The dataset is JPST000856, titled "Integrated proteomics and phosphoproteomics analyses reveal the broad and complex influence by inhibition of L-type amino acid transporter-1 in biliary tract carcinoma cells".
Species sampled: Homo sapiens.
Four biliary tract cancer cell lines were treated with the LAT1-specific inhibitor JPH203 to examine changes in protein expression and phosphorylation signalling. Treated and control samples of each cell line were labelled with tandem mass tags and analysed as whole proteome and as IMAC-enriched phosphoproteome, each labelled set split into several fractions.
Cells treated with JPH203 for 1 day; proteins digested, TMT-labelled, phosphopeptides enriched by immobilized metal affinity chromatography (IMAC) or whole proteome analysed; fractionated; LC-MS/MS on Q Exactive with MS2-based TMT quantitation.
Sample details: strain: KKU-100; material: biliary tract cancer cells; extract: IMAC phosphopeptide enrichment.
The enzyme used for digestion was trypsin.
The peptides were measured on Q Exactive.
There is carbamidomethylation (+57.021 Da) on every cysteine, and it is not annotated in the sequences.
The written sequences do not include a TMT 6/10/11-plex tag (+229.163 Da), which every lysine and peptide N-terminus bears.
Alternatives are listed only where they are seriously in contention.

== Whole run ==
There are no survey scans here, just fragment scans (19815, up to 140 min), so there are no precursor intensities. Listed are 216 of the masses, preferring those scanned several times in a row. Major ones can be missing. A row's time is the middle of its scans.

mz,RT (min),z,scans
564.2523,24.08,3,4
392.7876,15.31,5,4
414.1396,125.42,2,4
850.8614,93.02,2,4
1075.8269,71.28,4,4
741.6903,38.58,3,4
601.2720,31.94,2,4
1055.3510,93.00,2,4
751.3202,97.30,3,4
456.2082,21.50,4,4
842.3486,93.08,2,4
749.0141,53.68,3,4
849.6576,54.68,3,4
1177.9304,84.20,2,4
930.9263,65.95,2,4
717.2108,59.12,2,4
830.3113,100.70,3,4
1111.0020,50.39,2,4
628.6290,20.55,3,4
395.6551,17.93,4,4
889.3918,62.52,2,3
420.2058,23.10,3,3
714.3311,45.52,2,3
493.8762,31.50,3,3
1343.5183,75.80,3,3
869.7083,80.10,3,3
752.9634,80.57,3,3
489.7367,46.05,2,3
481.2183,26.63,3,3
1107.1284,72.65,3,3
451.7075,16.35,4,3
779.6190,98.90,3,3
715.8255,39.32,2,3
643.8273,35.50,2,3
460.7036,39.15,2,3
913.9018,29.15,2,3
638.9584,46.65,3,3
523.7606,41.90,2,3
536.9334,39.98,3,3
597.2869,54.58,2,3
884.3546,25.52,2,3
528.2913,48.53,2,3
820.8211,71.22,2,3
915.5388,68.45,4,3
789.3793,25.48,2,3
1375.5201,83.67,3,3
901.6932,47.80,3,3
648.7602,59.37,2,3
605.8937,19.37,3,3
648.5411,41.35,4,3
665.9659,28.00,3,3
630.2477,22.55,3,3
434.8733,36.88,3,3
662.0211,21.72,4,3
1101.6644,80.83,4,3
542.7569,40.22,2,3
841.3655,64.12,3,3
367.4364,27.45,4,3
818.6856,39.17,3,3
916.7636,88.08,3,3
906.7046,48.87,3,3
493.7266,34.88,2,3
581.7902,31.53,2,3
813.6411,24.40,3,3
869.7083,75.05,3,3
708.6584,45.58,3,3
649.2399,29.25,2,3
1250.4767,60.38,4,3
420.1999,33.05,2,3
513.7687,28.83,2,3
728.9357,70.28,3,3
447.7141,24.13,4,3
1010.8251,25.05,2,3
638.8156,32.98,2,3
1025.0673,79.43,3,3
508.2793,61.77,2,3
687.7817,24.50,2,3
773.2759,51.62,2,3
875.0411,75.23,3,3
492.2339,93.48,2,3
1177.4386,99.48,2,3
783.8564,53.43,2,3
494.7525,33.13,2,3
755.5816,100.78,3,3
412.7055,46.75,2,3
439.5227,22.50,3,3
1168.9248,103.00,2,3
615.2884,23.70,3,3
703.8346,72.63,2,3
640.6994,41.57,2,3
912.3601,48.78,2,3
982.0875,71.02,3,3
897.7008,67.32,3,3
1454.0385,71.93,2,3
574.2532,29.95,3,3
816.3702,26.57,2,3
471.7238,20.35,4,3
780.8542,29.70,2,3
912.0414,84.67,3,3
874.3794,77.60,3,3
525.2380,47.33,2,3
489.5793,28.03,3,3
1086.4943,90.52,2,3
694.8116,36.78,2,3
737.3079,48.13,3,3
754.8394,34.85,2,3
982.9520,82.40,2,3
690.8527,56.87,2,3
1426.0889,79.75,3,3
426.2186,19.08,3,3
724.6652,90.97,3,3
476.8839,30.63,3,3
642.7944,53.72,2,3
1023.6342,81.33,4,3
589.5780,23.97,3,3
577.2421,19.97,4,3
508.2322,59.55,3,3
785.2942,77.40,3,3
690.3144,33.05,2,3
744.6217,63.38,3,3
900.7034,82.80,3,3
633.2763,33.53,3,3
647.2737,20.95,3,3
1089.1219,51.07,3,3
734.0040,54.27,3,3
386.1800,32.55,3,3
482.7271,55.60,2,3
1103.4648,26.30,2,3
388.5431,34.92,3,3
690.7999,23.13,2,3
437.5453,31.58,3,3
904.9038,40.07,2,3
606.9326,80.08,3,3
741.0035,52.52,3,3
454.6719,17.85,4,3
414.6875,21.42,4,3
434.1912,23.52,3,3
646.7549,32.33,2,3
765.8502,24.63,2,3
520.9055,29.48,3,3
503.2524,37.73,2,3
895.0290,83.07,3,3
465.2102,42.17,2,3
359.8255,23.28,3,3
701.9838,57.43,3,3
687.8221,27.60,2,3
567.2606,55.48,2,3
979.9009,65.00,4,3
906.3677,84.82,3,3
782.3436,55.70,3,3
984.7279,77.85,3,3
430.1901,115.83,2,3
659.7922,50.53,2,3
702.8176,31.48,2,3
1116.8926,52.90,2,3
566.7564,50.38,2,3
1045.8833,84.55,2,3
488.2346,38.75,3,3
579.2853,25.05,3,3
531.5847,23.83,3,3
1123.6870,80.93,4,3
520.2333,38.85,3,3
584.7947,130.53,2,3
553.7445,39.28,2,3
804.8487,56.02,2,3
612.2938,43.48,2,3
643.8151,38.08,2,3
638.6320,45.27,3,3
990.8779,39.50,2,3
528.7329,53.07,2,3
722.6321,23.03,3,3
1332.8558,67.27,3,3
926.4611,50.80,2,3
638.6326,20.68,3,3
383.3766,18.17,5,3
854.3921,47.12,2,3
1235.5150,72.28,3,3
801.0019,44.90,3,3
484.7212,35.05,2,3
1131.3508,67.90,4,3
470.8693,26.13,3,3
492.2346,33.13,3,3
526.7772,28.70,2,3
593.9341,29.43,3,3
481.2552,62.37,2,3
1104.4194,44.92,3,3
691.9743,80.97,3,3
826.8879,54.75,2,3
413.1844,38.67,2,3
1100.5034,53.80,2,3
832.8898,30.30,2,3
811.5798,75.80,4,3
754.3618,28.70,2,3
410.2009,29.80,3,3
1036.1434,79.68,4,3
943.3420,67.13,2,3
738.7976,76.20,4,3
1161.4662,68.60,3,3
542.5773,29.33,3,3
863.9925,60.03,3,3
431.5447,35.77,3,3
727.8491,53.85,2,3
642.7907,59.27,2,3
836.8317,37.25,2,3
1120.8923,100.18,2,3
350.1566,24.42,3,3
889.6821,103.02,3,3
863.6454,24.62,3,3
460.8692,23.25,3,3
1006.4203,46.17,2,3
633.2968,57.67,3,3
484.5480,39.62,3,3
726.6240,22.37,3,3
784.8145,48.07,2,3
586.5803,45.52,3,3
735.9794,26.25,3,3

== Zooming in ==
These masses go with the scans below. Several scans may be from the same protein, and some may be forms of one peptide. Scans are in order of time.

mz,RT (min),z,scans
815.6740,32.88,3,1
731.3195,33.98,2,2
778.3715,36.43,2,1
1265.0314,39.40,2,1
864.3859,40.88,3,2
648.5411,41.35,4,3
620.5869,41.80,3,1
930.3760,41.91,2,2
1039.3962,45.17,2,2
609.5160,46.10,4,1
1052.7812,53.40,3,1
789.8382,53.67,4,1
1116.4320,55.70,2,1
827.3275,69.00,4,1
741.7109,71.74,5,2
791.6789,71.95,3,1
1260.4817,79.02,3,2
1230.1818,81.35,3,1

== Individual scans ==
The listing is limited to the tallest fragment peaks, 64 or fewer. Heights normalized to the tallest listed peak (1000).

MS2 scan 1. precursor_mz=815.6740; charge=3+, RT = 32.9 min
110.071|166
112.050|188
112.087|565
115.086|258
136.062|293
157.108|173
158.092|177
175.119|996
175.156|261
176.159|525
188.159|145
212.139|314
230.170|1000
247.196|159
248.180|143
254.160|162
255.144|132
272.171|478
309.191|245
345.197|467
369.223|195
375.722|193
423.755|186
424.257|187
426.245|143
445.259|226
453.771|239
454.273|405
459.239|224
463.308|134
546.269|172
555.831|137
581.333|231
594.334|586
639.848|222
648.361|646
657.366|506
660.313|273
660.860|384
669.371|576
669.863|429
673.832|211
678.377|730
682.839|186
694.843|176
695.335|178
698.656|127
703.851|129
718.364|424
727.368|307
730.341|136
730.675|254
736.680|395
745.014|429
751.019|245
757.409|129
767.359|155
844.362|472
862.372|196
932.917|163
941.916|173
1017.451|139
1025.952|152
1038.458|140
Ions assigned: R-17 immonium at 112.087, y1-18 at 157.108, y1-17 at 158.092, y1 at 175.119, intact tag at 230.170, y2-18 at 254.160, y2-17 at 255.144, y2 at 272.171, b1 at 345.197, y3 at 369.223, y7(2+) at 375.722, y4 at 426.245, y8-17(2+) at 445.259, y8(2+) at 453.771, b2 at 459.239, b3 at 546.269, y6 at 594.334, b4 at 660.313, b6-98 at 844.362
Top candidate: DNSNS[Phospho]DS[Phospho]EGEDRRPAGPPR
Match confidence: confident, 98%
From: NFATC2-interacting protein (NFATC2IP, Q8NCF5)

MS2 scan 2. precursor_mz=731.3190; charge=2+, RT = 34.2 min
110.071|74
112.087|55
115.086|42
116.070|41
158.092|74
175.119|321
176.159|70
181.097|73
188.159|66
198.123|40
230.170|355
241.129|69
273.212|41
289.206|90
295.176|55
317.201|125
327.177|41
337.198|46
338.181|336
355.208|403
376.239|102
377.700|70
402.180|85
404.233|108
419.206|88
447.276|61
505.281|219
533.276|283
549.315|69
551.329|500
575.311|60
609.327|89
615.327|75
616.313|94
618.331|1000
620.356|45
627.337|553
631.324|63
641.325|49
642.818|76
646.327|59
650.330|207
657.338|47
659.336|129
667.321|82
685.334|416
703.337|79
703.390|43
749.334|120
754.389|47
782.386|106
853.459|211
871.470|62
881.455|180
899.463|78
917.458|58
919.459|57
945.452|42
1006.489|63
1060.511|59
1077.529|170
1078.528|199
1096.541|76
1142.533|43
Ions assigned: R-17 immonium at 112.087, y1-17 at 158.092, y1 at 175.119, intact tag at 230.170, a1 at 289.206, b1 at 317.201, y3-64 at 355.208, a2 at 376.239, y3-17 at 402.180, b2 at 404.233, y3 at 419.206, a3 at 505.281, b3 at 533.276, y5-64 at 551.329, y5 at 615.327, b4-64 at 616.313, b5-98 at 749.334, b7-98 at 945.452
Top candidate: SSEM[Oxidation]S[Phospho]PVPM[Oxidation]R
Match confidence: confident, 99%
From: Rap guanine nucleotide exchange factor 6 (RAPGEF6, Q8TEU7)

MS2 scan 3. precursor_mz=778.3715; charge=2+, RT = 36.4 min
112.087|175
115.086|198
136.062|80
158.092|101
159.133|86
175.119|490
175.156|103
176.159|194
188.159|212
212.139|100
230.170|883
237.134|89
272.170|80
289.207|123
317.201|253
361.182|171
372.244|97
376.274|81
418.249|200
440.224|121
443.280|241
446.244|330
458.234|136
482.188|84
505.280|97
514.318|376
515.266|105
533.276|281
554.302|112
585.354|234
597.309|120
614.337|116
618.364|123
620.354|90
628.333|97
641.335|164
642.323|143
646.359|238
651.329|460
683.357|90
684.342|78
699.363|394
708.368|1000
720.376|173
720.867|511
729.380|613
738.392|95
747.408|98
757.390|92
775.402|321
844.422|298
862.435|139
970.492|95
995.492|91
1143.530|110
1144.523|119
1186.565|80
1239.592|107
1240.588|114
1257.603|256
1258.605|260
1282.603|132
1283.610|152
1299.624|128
Ions assigned: R-17 immonium at 112.087, y1-17 at 158.092, y1 at 175.119, intact tag at 230.170, a1 at 289.207, b1 at 317.201, y3 at 361.182, a2 at 418.249, internal PRGE at 440.224, b2 at 446.244, a3 at 505.280, b3-18 at 515.266, b3 at 533.276, y5-17 at 597.309, y5 at 614.337, a4 at 618.364, b10-98(2+) at 642.323, b4 at 646.359, y6-98 at 683.357, prec-98(2+) at 729.380, a5 at 747.408, b5-18 at 757.390, b5 at 775.402, b6-98 at 844.422
Top candidate: SESLES[Phospho]PRGER
Match confidence: confident, 99%
From: Rho guanine nucleotide exchange factor 2 (ARHGEF2, Q92974)

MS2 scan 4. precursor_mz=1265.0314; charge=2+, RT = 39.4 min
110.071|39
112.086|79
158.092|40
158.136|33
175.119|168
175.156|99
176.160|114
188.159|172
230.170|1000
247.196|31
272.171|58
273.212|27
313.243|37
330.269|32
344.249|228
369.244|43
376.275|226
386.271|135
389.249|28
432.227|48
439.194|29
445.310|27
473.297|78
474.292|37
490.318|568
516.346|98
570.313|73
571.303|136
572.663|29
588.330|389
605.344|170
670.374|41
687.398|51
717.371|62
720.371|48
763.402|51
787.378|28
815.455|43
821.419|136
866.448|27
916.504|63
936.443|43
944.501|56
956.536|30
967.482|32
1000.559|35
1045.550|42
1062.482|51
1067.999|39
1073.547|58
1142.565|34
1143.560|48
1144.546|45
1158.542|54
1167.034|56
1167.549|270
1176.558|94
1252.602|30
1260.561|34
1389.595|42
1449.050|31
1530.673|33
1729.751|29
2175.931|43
Ions assigned: R-17 immonium at 112.086, intact tag at 230.170, y1 at 376.275, b1 at 386.271, a2 at 445.310, y2 at 490.318, b3-17 at 571.303, b3 at 588.330, y3 at 605.344, b4-17 at 670.374, b4 at 687.398, y4 at 720.371, b5 at 815.455, y5 at 821.419, a6 at 916.504, y6 at 936.443, b6 at 944.501, a7 at 1045.550, y8-98 at 1062.482, b7 at 1073.547, b8-98 at 1142.565
Top candidate: RSDVQEES[Phospho]EGS[Phospho]DTDDNK
Match confidence: confident, 99%
From: Tyrosine-protein kinase BAZ1B (BAZ1B, Q9UIG0)

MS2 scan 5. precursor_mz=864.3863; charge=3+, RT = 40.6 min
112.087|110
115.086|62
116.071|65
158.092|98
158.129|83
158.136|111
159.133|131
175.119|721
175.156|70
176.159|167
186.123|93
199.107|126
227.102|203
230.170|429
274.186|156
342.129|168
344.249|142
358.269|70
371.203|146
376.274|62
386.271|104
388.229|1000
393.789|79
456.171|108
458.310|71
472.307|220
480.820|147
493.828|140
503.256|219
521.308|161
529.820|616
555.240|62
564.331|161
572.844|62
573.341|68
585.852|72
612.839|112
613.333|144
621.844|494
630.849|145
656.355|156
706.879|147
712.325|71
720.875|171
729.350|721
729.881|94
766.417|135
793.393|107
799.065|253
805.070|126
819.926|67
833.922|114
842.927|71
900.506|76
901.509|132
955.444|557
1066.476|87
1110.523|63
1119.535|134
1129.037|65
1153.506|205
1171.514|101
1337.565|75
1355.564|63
Ions assigned: R-17 immonium at 112.087, y1-17 at 158.092, y1 at 175.119, internal EP-28 at 199.107, internal EP at 227.102, intact tag at 230.170, y2 at 274.186, internal PED at 342.129, y3-17 at 371.203, b1 at 386.271, y3 at 388.229, internal PEDN at 456.171, b4(2+) at 472.307, y4 at 503.256, b5-17(2+) at 521.308, b5(2+) at 529.820, internal PEDNV at 555.240, b6-98(2+) at 564.331, b7-98(2+) at 621.844, y6-17 at 712.325, y6 at 729.350, y8 at 955.444, y9-18 at 1066.476, y10-98 at 1153.506
Top candidate: RKAEDS[Phospho]DS[Phospho]EPEPEDNVR
Match confidence: confident, 99%
From: 5'-3' exoribonuclease 2 (XRN2, Q9H0D6)

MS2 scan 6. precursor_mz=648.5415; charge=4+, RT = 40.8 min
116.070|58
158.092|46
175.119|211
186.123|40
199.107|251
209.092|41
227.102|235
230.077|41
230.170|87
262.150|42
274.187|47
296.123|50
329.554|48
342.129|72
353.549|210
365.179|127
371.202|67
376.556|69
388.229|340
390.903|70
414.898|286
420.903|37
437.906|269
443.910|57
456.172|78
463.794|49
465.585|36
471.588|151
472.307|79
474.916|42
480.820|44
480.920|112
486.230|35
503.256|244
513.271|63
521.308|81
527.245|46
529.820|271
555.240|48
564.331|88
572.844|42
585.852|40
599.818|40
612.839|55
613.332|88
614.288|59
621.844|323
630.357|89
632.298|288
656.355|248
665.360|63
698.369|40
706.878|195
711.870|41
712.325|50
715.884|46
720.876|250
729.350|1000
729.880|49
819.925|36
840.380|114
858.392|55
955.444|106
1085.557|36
The same neutral mass as scan 5, at another charge and at about the same time. The peaks in common include scan 5's b4(2+), b5(2+), y1, y2, y3, y4, y6 and y8.
Ions assigned: y1-17 at 158.092, y1 at 175.119, internal EP-28 at 199.107, internal EP-18 at 209.092, internal EP at 227.102, internal DN at 230.077, intact tag at 230.170, y2 at 274.187, internal PED at 342.129, b5(3+) at 353.549, y6(2+) at 365.179, y3-17 at 371.202, y3 at 388.229, internal PEDN at 456.172, b4-17(2+) at 463.794, b4(2+) at 472.307, y4-17 at 486.230, y4 at 503.256, b5-17(2+) at 521.308, b5(2+) at 529.820, internal PEDNV at 555.240, b6-98(2+) at 564.331, y5-18 at 614.288, b7-98(2+) at 621.844, y5 at 632.298, y6-17 at 712.325, y6 at 729.350, y7-18 at 840.380, y7 at 858.392, y8 at 955.444
Top candidate: RKAEDS[Phospho]DS[Phospho]EPEPEDNVR
Match confidence: confident, 99%
From: 5'-3' exoribonuclease 2 (XRN2, Q9H0D6)

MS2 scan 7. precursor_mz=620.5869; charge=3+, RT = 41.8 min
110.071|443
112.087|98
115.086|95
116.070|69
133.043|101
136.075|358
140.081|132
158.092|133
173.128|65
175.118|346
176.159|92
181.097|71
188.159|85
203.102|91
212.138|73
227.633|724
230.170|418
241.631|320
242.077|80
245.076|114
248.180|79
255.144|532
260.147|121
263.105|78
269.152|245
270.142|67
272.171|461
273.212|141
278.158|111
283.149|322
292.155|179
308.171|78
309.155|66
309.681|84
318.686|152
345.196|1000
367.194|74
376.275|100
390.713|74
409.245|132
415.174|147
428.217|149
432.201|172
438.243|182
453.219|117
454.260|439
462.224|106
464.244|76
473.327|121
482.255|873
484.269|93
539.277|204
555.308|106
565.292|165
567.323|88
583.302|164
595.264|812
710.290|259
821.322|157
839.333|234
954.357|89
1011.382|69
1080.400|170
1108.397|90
Ions assigned: H immonium at 110.071, R-17 immonium at 112.087, C(cam) immonium at 133.043, Y immonium at 136.075, y1-17 at 158.092, y1 at 175.118, intact tag at 230.170, b2(2+) at 241.631, internal DE at 245.076, y2-17 at 255.144, y2 at 272.171, b3-18(2+) at 283.149, b3(2+) at 292.155, b1 at 345.196, y3-17 at 415.174, y3 at 432.201, a2 at 454.260, b7-98(2+) at 462.224, b2-18 at 464.244, b2 at 482.255, a3 at 555.308, b3-18 at 565.292, b3 at 583.302, y4 at 595.264, y5 at 710.290, y6-18 at 821.322, y6 at 839.333, y7 at 954.357, y8 at 1011.382, y9-98 at 1080.400
Top candidate: DHTVS[Phospho]GDEDYCPR
Match confidence: confident, 98%
From: Tyrosine-protein kinase BAZ1B (BAZ1B, Q9UIG0)

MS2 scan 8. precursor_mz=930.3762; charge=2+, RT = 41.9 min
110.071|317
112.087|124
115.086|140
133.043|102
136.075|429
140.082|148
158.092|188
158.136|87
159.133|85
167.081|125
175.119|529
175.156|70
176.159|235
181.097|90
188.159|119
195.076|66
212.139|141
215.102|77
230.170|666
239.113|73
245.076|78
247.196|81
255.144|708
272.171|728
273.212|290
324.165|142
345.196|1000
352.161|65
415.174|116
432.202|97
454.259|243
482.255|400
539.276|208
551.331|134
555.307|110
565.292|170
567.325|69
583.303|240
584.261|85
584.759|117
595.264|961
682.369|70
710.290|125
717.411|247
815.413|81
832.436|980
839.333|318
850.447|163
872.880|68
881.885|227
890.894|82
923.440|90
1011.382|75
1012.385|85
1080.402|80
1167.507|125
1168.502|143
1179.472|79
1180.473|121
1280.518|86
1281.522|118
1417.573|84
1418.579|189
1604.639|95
Same neutral mass as scan 7, in a different charge state and at about the same time. Shared peaks include scan 7's b3, y1, y2, y3, y4, y5, y6 and y8.
Ions assigned: H immonium at 110.071, R-17 immonium at 112.087, C(cam) immonium at 133.043, Y immonium at 136.075, y1-17 at 158.092, y1 at 175.119, intact tag at 230.170, internal HT at 239.113, internal DE at 245.076, y2-17 at 255.144, y2 at 272.171, b1 at 345.196, y3-17 at 415.174, y3 at 432.202, a2 at 454.259, b2 at 482.255, a3 at 555.307, b3-18 at 565.292, b3 at 583.303, b9-98(2+) at 584.261, b9-98(2+) M+1 at 584.759, y4 at 595.264, b4 at 682.369, y5 at 710.290, y6 at 839.333, b7-98 at 923.440, y8 at 1011.382, y8 M+1 at 1012.385, y9-98 at 1080.402, b9-98 at 1167.507, b9-98 M+1 at 1168.502, y10-98 at 1179.472, y11-98 at 1280.518, y11-98 M+1 at 1281.522, y12-98 at 1417.573
Top candidate: DHTVS[Phospho]GDEDYCPR
Match confidence: confident, 99%
From: Tyrosine-protein kinase BAZ1B (BAZ1B, Q9UIG0)

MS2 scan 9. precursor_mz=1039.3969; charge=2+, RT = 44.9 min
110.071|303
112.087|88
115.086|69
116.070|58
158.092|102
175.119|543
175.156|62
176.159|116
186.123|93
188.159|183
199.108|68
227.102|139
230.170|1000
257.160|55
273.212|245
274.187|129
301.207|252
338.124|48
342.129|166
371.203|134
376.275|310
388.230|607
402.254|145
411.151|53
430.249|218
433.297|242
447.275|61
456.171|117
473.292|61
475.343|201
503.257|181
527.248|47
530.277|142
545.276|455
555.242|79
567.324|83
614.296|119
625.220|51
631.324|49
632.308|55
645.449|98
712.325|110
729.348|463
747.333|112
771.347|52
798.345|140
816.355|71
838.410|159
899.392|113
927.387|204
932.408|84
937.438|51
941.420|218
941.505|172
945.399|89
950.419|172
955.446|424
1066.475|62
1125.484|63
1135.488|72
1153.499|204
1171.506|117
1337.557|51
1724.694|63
Against scan 6, this peptide measures about 513.36 Da lighter. The peaks in common include that scan's y1, y2, y3, y4, y6 and y8.
Ions assigned: R-17 immonium at 112.087, y1-17 at 158.092, y1 at 175.119, internal EP-28 at 199.108, internal EP at 227.102, intact tag at 230.170, y2-17 at 257.160, a1 at 273.212, y2 at 274.187, b1 at 301.207, internal PED at 342.129, y3-17 at 371.203, y3 at 388.230, a2 at 402.254, b2 at 430.249, internal PEDN at 456.171, y4 at 503.257, b3 at 545.276, internal PEDNV at 555.242, b4-98 at 614.296, y6-17 at 712.325, y6 at 729.348, y8-18 at 937.438, y8 at 955.446, y9-18 at 1066.475
Top candidate: AEDS[Phospho]DS[Phospho]EPEPEDNVR
Match confidence: confident, 99%
From: 5'-3' exoribonuclease 2 (XRN2, Q9H0D6)

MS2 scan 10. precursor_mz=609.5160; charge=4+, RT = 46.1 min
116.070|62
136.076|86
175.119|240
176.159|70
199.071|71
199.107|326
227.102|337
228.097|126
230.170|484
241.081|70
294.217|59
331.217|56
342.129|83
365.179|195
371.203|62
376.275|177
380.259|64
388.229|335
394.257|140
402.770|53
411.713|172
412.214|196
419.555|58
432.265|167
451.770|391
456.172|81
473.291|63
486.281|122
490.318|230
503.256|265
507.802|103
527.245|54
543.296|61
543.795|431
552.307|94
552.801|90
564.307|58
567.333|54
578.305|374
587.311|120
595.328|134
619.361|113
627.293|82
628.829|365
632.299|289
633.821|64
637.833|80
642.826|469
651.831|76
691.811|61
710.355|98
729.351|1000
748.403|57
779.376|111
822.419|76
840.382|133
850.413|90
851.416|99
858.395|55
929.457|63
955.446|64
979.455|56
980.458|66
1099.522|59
Relative to scan 6, this peptide measures about 156.10 Da lighter. The peaks in common include scan 6's y1, y3, y4, y5, y6, y6(2+), y7 and y8. Moved by the same mass, divided by the ion's charge: scan 6's b4(2+) to 394.257 (b3(2+) here), b5(2+) to 451.770 (b4(2+) here).
Ions assigned: y1 at 175.119, intact tag at 230.170, b1(2+) at 294.217, internal PED at 342.129, y6(2+) at 365.179, y3-17 at 371.203, y3 at 388.229, b3(2+) at 394.257, b4(2+) at 451.770, internal PEDN at 456.172, b5-98(2+) at 486.281, y4 at 503.256, b6-98(2+) at 543.795, b7-98(2+) at 627.293, y5 at 632.299, b8-98(2+) at 691.811, y6 at 729.351, y7-18 at 840.382, y7 at 858.395, y8 at 955.446
Top candidate: KAEDS[Phospho]DS[Phospho]EPEPEDNVR
Match confidence: confident, 99%
From: 5'-3' exoribonuclease 2 (XRN2, Q9H0D6)

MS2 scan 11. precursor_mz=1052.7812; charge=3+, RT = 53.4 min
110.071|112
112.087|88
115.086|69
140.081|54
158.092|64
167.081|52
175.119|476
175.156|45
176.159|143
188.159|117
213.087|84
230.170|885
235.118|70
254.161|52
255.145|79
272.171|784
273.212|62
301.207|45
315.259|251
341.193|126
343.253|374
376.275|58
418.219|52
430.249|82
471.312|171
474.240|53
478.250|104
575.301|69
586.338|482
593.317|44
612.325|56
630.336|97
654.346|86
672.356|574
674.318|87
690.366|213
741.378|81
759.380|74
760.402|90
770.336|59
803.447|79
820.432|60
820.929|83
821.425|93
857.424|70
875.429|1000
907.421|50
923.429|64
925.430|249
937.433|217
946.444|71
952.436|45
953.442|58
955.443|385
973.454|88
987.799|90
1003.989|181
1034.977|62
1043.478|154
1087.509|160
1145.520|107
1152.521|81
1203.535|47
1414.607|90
Ions assigned: H immonium at 110.071, R-17 immonium at 112.087, y1-17 at 158.092, y1 at 175.119, internal DP at 213.087, intact tag at 230.170, internal PH at 235.118, y2-18 at 254.161, y2-17 at 255.145, y2 at 272.171, a1 at 315.259, y3-98 at 341.193, b1 at 343.253, b2 at 471.312, y4-98 at 478.250, y5-98 at 575.301, b3 at 586.338, y6-98 at 672.356, b5 at 760.402, y6 at 770.336, b6-18 at 857.424, b6 at 875.429, y8-98 at 952.436, b8 at 1087.509
Top candidate: LQDSSDPDTGSEEEGSSRLS[Phospho]PPHS[Phospho]PR
Match confidence: tentative, 60%
Competing matches: LQDSSDPDTGS[Phospho]EEEGSSRLSPPHS[Phospho]PR, doubtful, 15%; LQDSSDPDT[Phospho]GSEEEGSSRLSPPHS[Phospho]PR, doubtful, 15%; LQDSSDPDTGSEEEGSS[Phospho]RLSPPHS[Phospho]PR, doubtful, 5%
The site of the modification is ambiguous.
From: Rho guanine nucleotide exchange factor 2 (ARHGEF2, Q92974)

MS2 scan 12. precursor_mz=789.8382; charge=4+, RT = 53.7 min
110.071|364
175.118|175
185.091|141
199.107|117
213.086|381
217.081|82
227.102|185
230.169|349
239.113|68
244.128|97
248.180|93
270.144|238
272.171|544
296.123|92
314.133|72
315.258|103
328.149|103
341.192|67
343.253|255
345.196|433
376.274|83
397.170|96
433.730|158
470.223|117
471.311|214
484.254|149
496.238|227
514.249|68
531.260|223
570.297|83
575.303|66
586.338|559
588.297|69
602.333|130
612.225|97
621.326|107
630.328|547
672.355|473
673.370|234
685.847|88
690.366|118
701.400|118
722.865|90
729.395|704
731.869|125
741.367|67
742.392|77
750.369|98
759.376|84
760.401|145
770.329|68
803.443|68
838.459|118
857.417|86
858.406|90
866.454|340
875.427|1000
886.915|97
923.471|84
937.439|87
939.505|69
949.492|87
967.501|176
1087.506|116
Ions assigned: H immonium at 110.071, y1 at 175.118, internal SP at 185.091, internal DP at 213.086, internal DT at 217.081, intact tag at 230.169, y2 at 272.171, internal PDT-18 at 296.123, internal PDT at 314.133, a1 at 315.258, y3-98 at 341.192, b1 at 343.253, b2 at 471.311, y5-98 at 575.303, b3 at 586.338, y12-98(2+) at 630.328, y6-98 at 672.355, b4 at 673.370, b5-18 at 742.392, b5 at 760.401, y6 at 770.329, b6-18 at 857.417, b6-17 at 858.406, b6 at 875.427, b8 at 1087.506
Top candidate: LQDSSDPDTGS[Phospho]EEEGSSRLSPPHS[Phospho]PR
Match confidence: tentative, 45%
Competing matches: LQDSSDPDT[Phospho]GSEEEGSSRLSPPHS[Phospho]PR, doubtful, 30%; LQDSSDPDTGSEEEGSSRLS[Phospho]PPHS[Phospho]PR, doubtful, 10%; LQDSSDPDTGSEEEGSS[Phospho]RLSPPHS[Phospho]PR, doubtful, 5%
The site of the modification is ambiguous.
From: Rho guanine nucleotide exchange factor 2 (ARHGEF2, Q92974)

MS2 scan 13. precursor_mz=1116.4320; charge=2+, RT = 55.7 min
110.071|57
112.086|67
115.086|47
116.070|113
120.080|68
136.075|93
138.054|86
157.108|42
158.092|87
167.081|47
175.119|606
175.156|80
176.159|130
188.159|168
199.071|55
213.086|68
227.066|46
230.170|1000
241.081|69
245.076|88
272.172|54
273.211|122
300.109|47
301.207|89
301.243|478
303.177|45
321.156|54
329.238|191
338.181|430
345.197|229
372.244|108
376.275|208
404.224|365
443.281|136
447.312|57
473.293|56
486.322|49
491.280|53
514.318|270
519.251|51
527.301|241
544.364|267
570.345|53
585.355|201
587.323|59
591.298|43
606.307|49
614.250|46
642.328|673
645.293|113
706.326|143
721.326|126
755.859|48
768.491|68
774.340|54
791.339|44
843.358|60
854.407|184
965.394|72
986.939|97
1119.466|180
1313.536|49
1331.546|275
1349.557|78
Ions assigned: none
Top candidate: none found

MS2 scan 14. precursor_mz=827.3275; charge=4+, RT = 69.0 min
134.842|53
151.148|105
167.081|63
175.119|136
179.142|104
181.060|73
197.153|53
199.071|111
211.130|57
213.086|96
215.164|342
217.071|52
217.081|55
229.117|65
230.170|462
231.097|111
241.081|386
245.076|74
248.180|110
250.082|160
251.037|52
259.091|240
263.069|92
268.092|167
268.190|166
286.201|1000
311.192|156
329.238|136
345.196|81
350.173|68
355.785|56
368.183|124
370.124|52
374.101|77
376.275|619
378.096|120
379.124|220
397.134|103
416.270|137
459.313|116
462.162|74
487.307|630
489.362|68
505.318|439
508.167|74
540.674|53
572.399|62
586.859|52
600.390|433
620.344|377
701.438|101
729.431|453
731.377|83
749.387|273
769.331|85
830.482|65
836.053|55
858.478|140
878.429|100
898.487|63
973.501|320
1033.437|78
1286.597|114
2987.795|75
Ions assigned: intact tag at 230.170, b1 at 329.238, y1 at 376.275, internal DM[Oxidation]D at 378.096, b2 at 416.270, a3 at 459.313, b3 at 487.307, y2 at 505.318, a4 at 572.399, b4 at 600.390, y3 at 620.344, a5 at 701.438, b5 at 729.431, y4-18 at 731.377, y4 at 749.387, a6 at 830.482, b6 at 858.478, y5 at 878.429, b7 at 973.501, b10-64 at 1286.597
Top candidate: VSALEEDM[Oxidation]DDVES[Phospho]S[Phospho]EEEEEEDEK
Match confidence: confident, 99%
From: Pre-mRNA-splicing factor 38A (PRPF38A, Q8NAV1)

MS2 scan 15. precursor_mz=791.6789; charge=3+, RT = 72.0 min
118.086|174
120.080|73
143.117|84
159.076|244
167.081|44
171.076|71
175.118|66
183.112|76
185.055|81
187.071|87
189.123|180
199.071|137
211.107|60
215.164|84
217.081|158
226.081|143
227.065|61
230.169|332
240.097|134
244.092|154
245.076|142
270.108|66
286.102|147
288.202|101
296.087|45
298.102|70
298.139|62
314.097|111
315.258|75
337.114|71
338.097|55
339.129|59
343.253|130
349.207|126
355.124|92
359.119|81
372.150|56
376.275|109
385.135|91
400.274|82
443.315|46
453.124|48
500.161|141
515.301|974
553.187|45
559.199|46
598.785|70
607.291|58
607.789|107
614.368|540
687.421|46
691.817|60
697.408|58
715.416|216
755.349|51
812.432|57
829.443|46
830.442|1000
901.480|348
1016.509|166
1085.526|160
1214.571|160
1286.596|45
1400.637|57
Ions assigned: y1 at 118.086, internal SA at 159.076, internal DA at 187.071, y2 at 189.123, internal TD-18 at 199.071, internal TD at 217.081, internal EN-18 at 226.081, internal DE-18 at 227.065, intact tag at 230.169, internal EN at 244.092, internal DE at 245.076, a1 at 315.258, b1 at 343.253, internal DEN at 359.119, internal NEQ at 372.150, b2 at 400.274, b3 at 515.301, b4 at 614.368, a5 at 687.421, b5-18 at 697.408, b5 at 715.416, b6-18 at 812.432, b6 at 830.442, b7 at 901.480, b8 at 1016.509, b9-98 at 1085.526, b10-98 at 1214.571, b12-98 at 1400.637
Top candidate: LGDVTDADS[Phospho]EADENEQVSAV
Match confidence: confident, 98%
From: Rap guanine nucleotide exchange factor 6 (RAPGEF6, Q8TEU7)

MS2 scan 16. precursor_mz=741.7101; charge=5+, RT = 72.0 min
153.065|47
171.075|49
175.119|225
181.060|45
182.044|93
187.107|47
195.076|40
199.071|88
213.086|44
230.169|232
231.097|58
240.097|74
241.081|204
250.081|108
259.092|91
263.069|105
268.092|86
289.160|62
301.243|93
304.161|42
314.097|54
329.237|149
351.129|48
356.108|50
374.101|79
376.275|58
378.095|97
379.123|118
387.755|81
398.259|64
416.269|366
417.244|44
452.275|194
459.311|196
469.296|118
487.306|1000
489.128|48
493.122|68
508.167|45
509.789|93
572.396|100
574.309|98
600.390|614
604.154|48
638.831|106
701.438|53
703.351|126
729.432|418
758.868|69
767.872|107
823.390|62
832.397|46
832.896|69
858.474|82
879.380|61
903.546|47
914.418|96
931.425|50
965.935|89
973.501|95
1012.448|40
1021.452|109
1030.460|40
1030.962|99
Against scan 14, the neutral mass is about 398.23 Da heavier. The peaks in common include that scan's b1, b2, b3, b4, b5, b6 and b7. Moved by the same mass: that scan's y2 to 903.546 (y5 here).
Ions assigned: y1 at 175.119, intact tag at 230.169, internal EE-28 at 231.097, internal EE-18 at 241.081, internal EE at 259.092, internal DM[Oxidation] at 263.069, a1 at 301.243, y2 at 304.161, b1 at 329.237, internal DM[Oxidation]D at 378.095, y4(2+) at 387.755, b2-18 at 398.259, b2 at 416.269, y3 at 417.244, y5(2+) at 452.275, a3 at 459.311, b3-18 at 469.296, b3 at 487.306, internal DM[Oxidation]DD at 493.122, y6(2+) at 509.789, a4 at 572.396, y7(2+) at 574.309, b4 at 600.390, y8(2+) at 638.831, a5 at 701.438, y9(2+) at 703.351, b5 at 729.432, y10-18(2+) at 758.868, y10(2+) at 767.872, y11-18(2+) at 823.390, y11(2+) at 832.397, y11(2+) M+1 at 832.896, b6 at 858.474, y5 at 903.546, y13-98(2+) at 931.425, b7 at 973.501
Top candidate: VSALEEDM[Oxidation]DDVES[Phospho]S[Phospho]EEEEEEDEKLER
Match confidence: confident, 99%
From: Pre-mRNA-splicing factor 38A (PRPF38A, Q8NAV1)

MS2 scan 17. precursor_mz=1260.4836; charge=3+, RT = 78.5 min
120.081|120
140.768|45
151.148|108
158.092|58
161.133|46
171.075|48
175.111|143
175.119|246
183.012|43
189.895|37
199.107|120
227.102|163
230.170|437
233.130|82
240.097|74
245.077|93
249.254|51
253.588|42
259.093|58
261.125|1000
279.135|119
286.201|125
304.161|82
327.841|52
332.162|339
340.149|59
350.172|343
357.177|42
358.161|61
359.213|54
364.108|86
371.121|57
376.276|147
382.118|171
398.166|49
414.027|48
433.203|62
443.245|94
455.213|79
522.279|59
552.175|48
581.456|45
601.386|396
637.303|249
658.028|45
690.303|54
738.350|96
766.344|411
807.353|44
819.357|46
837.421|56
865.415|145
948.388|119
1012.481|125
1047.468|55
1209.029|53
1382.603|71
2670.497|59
Ions assigned: F immonium at 120.081, y1-17 at 158.092, y1 at 175.119, intact tag at 230.170, y2 at 304.161, internal ELD-18 at 340.149, internal ELD at 358.161, y3 at 433.203, internal PELD at 455.213, b2 at 522.279, b3 at 637.303, y5 at 690.303, a4 at 738.350, b4 at 766.344, a5 at 837.421, b5 at 865.415, y7 at 948.388, b6 at 1012.481, y8 at 1047.468, b10-98 at 1382.603
Top candidate: YEDEVFGDS[Phospho]EPELDEES[Phospho]EDEVEEEQEER
Match confidence: fairly confident, 90%
From: Ras GTPase-activating protein-binding protein 2 (G3BP2, Q9UN86)

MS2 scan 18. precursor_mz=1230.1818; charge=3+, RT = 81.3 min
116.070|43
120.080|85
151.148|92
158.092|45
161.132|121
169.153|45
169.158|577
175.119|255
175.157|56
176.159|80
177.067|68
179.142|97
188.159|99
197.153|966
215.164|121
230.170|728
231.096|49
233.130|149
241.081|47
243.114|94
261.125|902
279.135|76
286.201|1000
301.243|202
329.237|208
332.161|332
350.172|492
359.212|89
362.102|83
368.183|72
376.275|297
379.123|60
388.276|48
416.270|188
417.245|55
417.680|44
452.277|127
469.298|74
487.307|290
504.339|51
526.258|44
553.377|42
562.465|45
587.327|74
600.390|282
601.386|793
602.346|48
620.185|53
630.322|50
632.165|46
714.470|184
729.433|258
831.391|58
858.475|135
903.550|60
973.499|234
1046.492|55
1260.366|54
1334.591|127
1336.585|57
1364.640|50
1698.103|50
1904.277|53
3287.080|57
Relative to scan 16, the neutral mass is about 15.99 Da lighter. The peaks in common include scan 16's b4, b5, b6, b7, y1, y3, y5 and y5(2+).
Ions assigned: y1-17 at 158.092, y1 at 175.119, intact tag at 230.170, a1 at 301.243, b1 at 329.237, internal DMD at 362.102, a2 at 388.276, b2 at 416.270, y3 at 417.245, y5(2+) at 452.277, b3-18 at 469.298, b3 at 487.307, b4 at 600.390, y8-17(2+) at 630.322, b5 at 729.433, b6 at 858.475, y5 at 903.550, b7 at 973.499, b10 at 1334.591
Top candidate: VSALEEDMDDVES[Phospho]S[Phospho]EEEEEEDEKLER
Match confidence: fairly confident, 90%
From: Pre-mRNA-splicing factor 38A (PRPF38A, Q8NAV1)

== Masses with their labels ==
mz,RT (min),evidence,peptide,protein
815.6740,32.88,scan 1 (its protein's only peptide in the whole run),DNSNS[Phospho]DS[Phospho]EGEDRRPAGPPR,NFATC2IP (rests on one peptide)
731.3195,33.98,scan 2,SSEM[Oxidation]S[Phospho]PVPM[Oxidation]R,RAPGEF6
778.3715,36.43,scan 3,SESLES[Phospho]PRGER,ARHGEF2
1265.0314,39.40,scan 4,RSDVQEES[Phospho]EGS[Phospho]DTDDNK,BAZ1B
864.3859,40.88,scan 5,RKAEDS[Phospho]DS[Phospho]EPEPEDNVR,XRN2
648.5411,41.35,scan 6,RKAEDS[Phospho]DS[Phospho]EPEPEDNVR,XRN2
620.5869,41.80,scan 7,DHTVS[Phospho]GDEDYCPR,BAZ1B
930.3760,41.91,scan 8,DHTVS[Phospho]GDEDYCPR,BAZ1B
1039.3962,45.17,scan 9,AEDS[Phospho]DS[Phospho]EPEPEDNVR,XRN2
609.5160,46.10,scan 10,KAEDS[Phospho]DS[Phospho]EPEPEDNVR,XRN2
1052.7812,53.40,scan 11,LQDSSDPDTGSEEEGSSRLS[Phospho]PPHS[Phospho]PR (site uncertain),ARHGEF2
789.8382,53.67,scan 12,LQDSSDPDTGS[Phospho]EEEGSSRLSPPHS[Phospho]PR (site uncertain),ARHGEF2
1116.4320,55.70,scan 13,unknown,-
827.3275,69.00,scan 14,VSALEEDM[Oxidation]DDVES[Phospho]S[Phospho]EEEEEEDEK,PRPF38A
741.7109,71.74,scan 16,VSALEEDM[Oxidation]DDVES[Phospho]S[Phospho]EEEEEEDEKLER,PRPF38A
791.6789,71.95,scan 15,LGDVTDADS[Phospho]EADENEQVSAV,RAPGEF6
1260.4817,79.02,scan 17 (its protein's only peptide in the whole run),YEDEVFGDS[Phospho]EPELDEES[Phospho]EDEVEEEQEER,G3BP2 (rests on one peptide)
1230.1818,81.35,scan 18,VSALEEDMDDVES[Phospho]S[Phospho]EEEEEEDEKLER,PRPF38A

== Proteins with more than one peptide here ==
- Scans 2 and 15: 2 peptides of Rap guanine nucleotide exchange factor 6 (RAPGEF6, Q8TEU7). These scans cover residues 1153-1162 and 1582-1601 of its 1601 residues.
- Scans 3, 11 and 12: 2 peptides of Rho guanine nucleotide exchange factor 2 (ARHGEF2, Q92974). These scans cover residues 643-653 and 937-962 of its 986 residues.
- Scans 4, 7 and 8: 2 peptides of Tyrosine-protein kinase BAZ1B (BAZ1B, Q9UIG0). These scans cover residues 698-714 and 943-955 of its 1483 residues.
- Scans 5, 6, 9 and 10: 3 peptides of 5'-3' exoribonuclease 2 (XRN2, Q9H0D6). These scans cover residues 494-510 of its 950 residues.
- Scans 14, 16 and 18: 2 peptides of Pre-mRNA-splicing factor 38A (PRPF38A, Q8NAV1). These scans cover residues 181-206 of its 312 residues.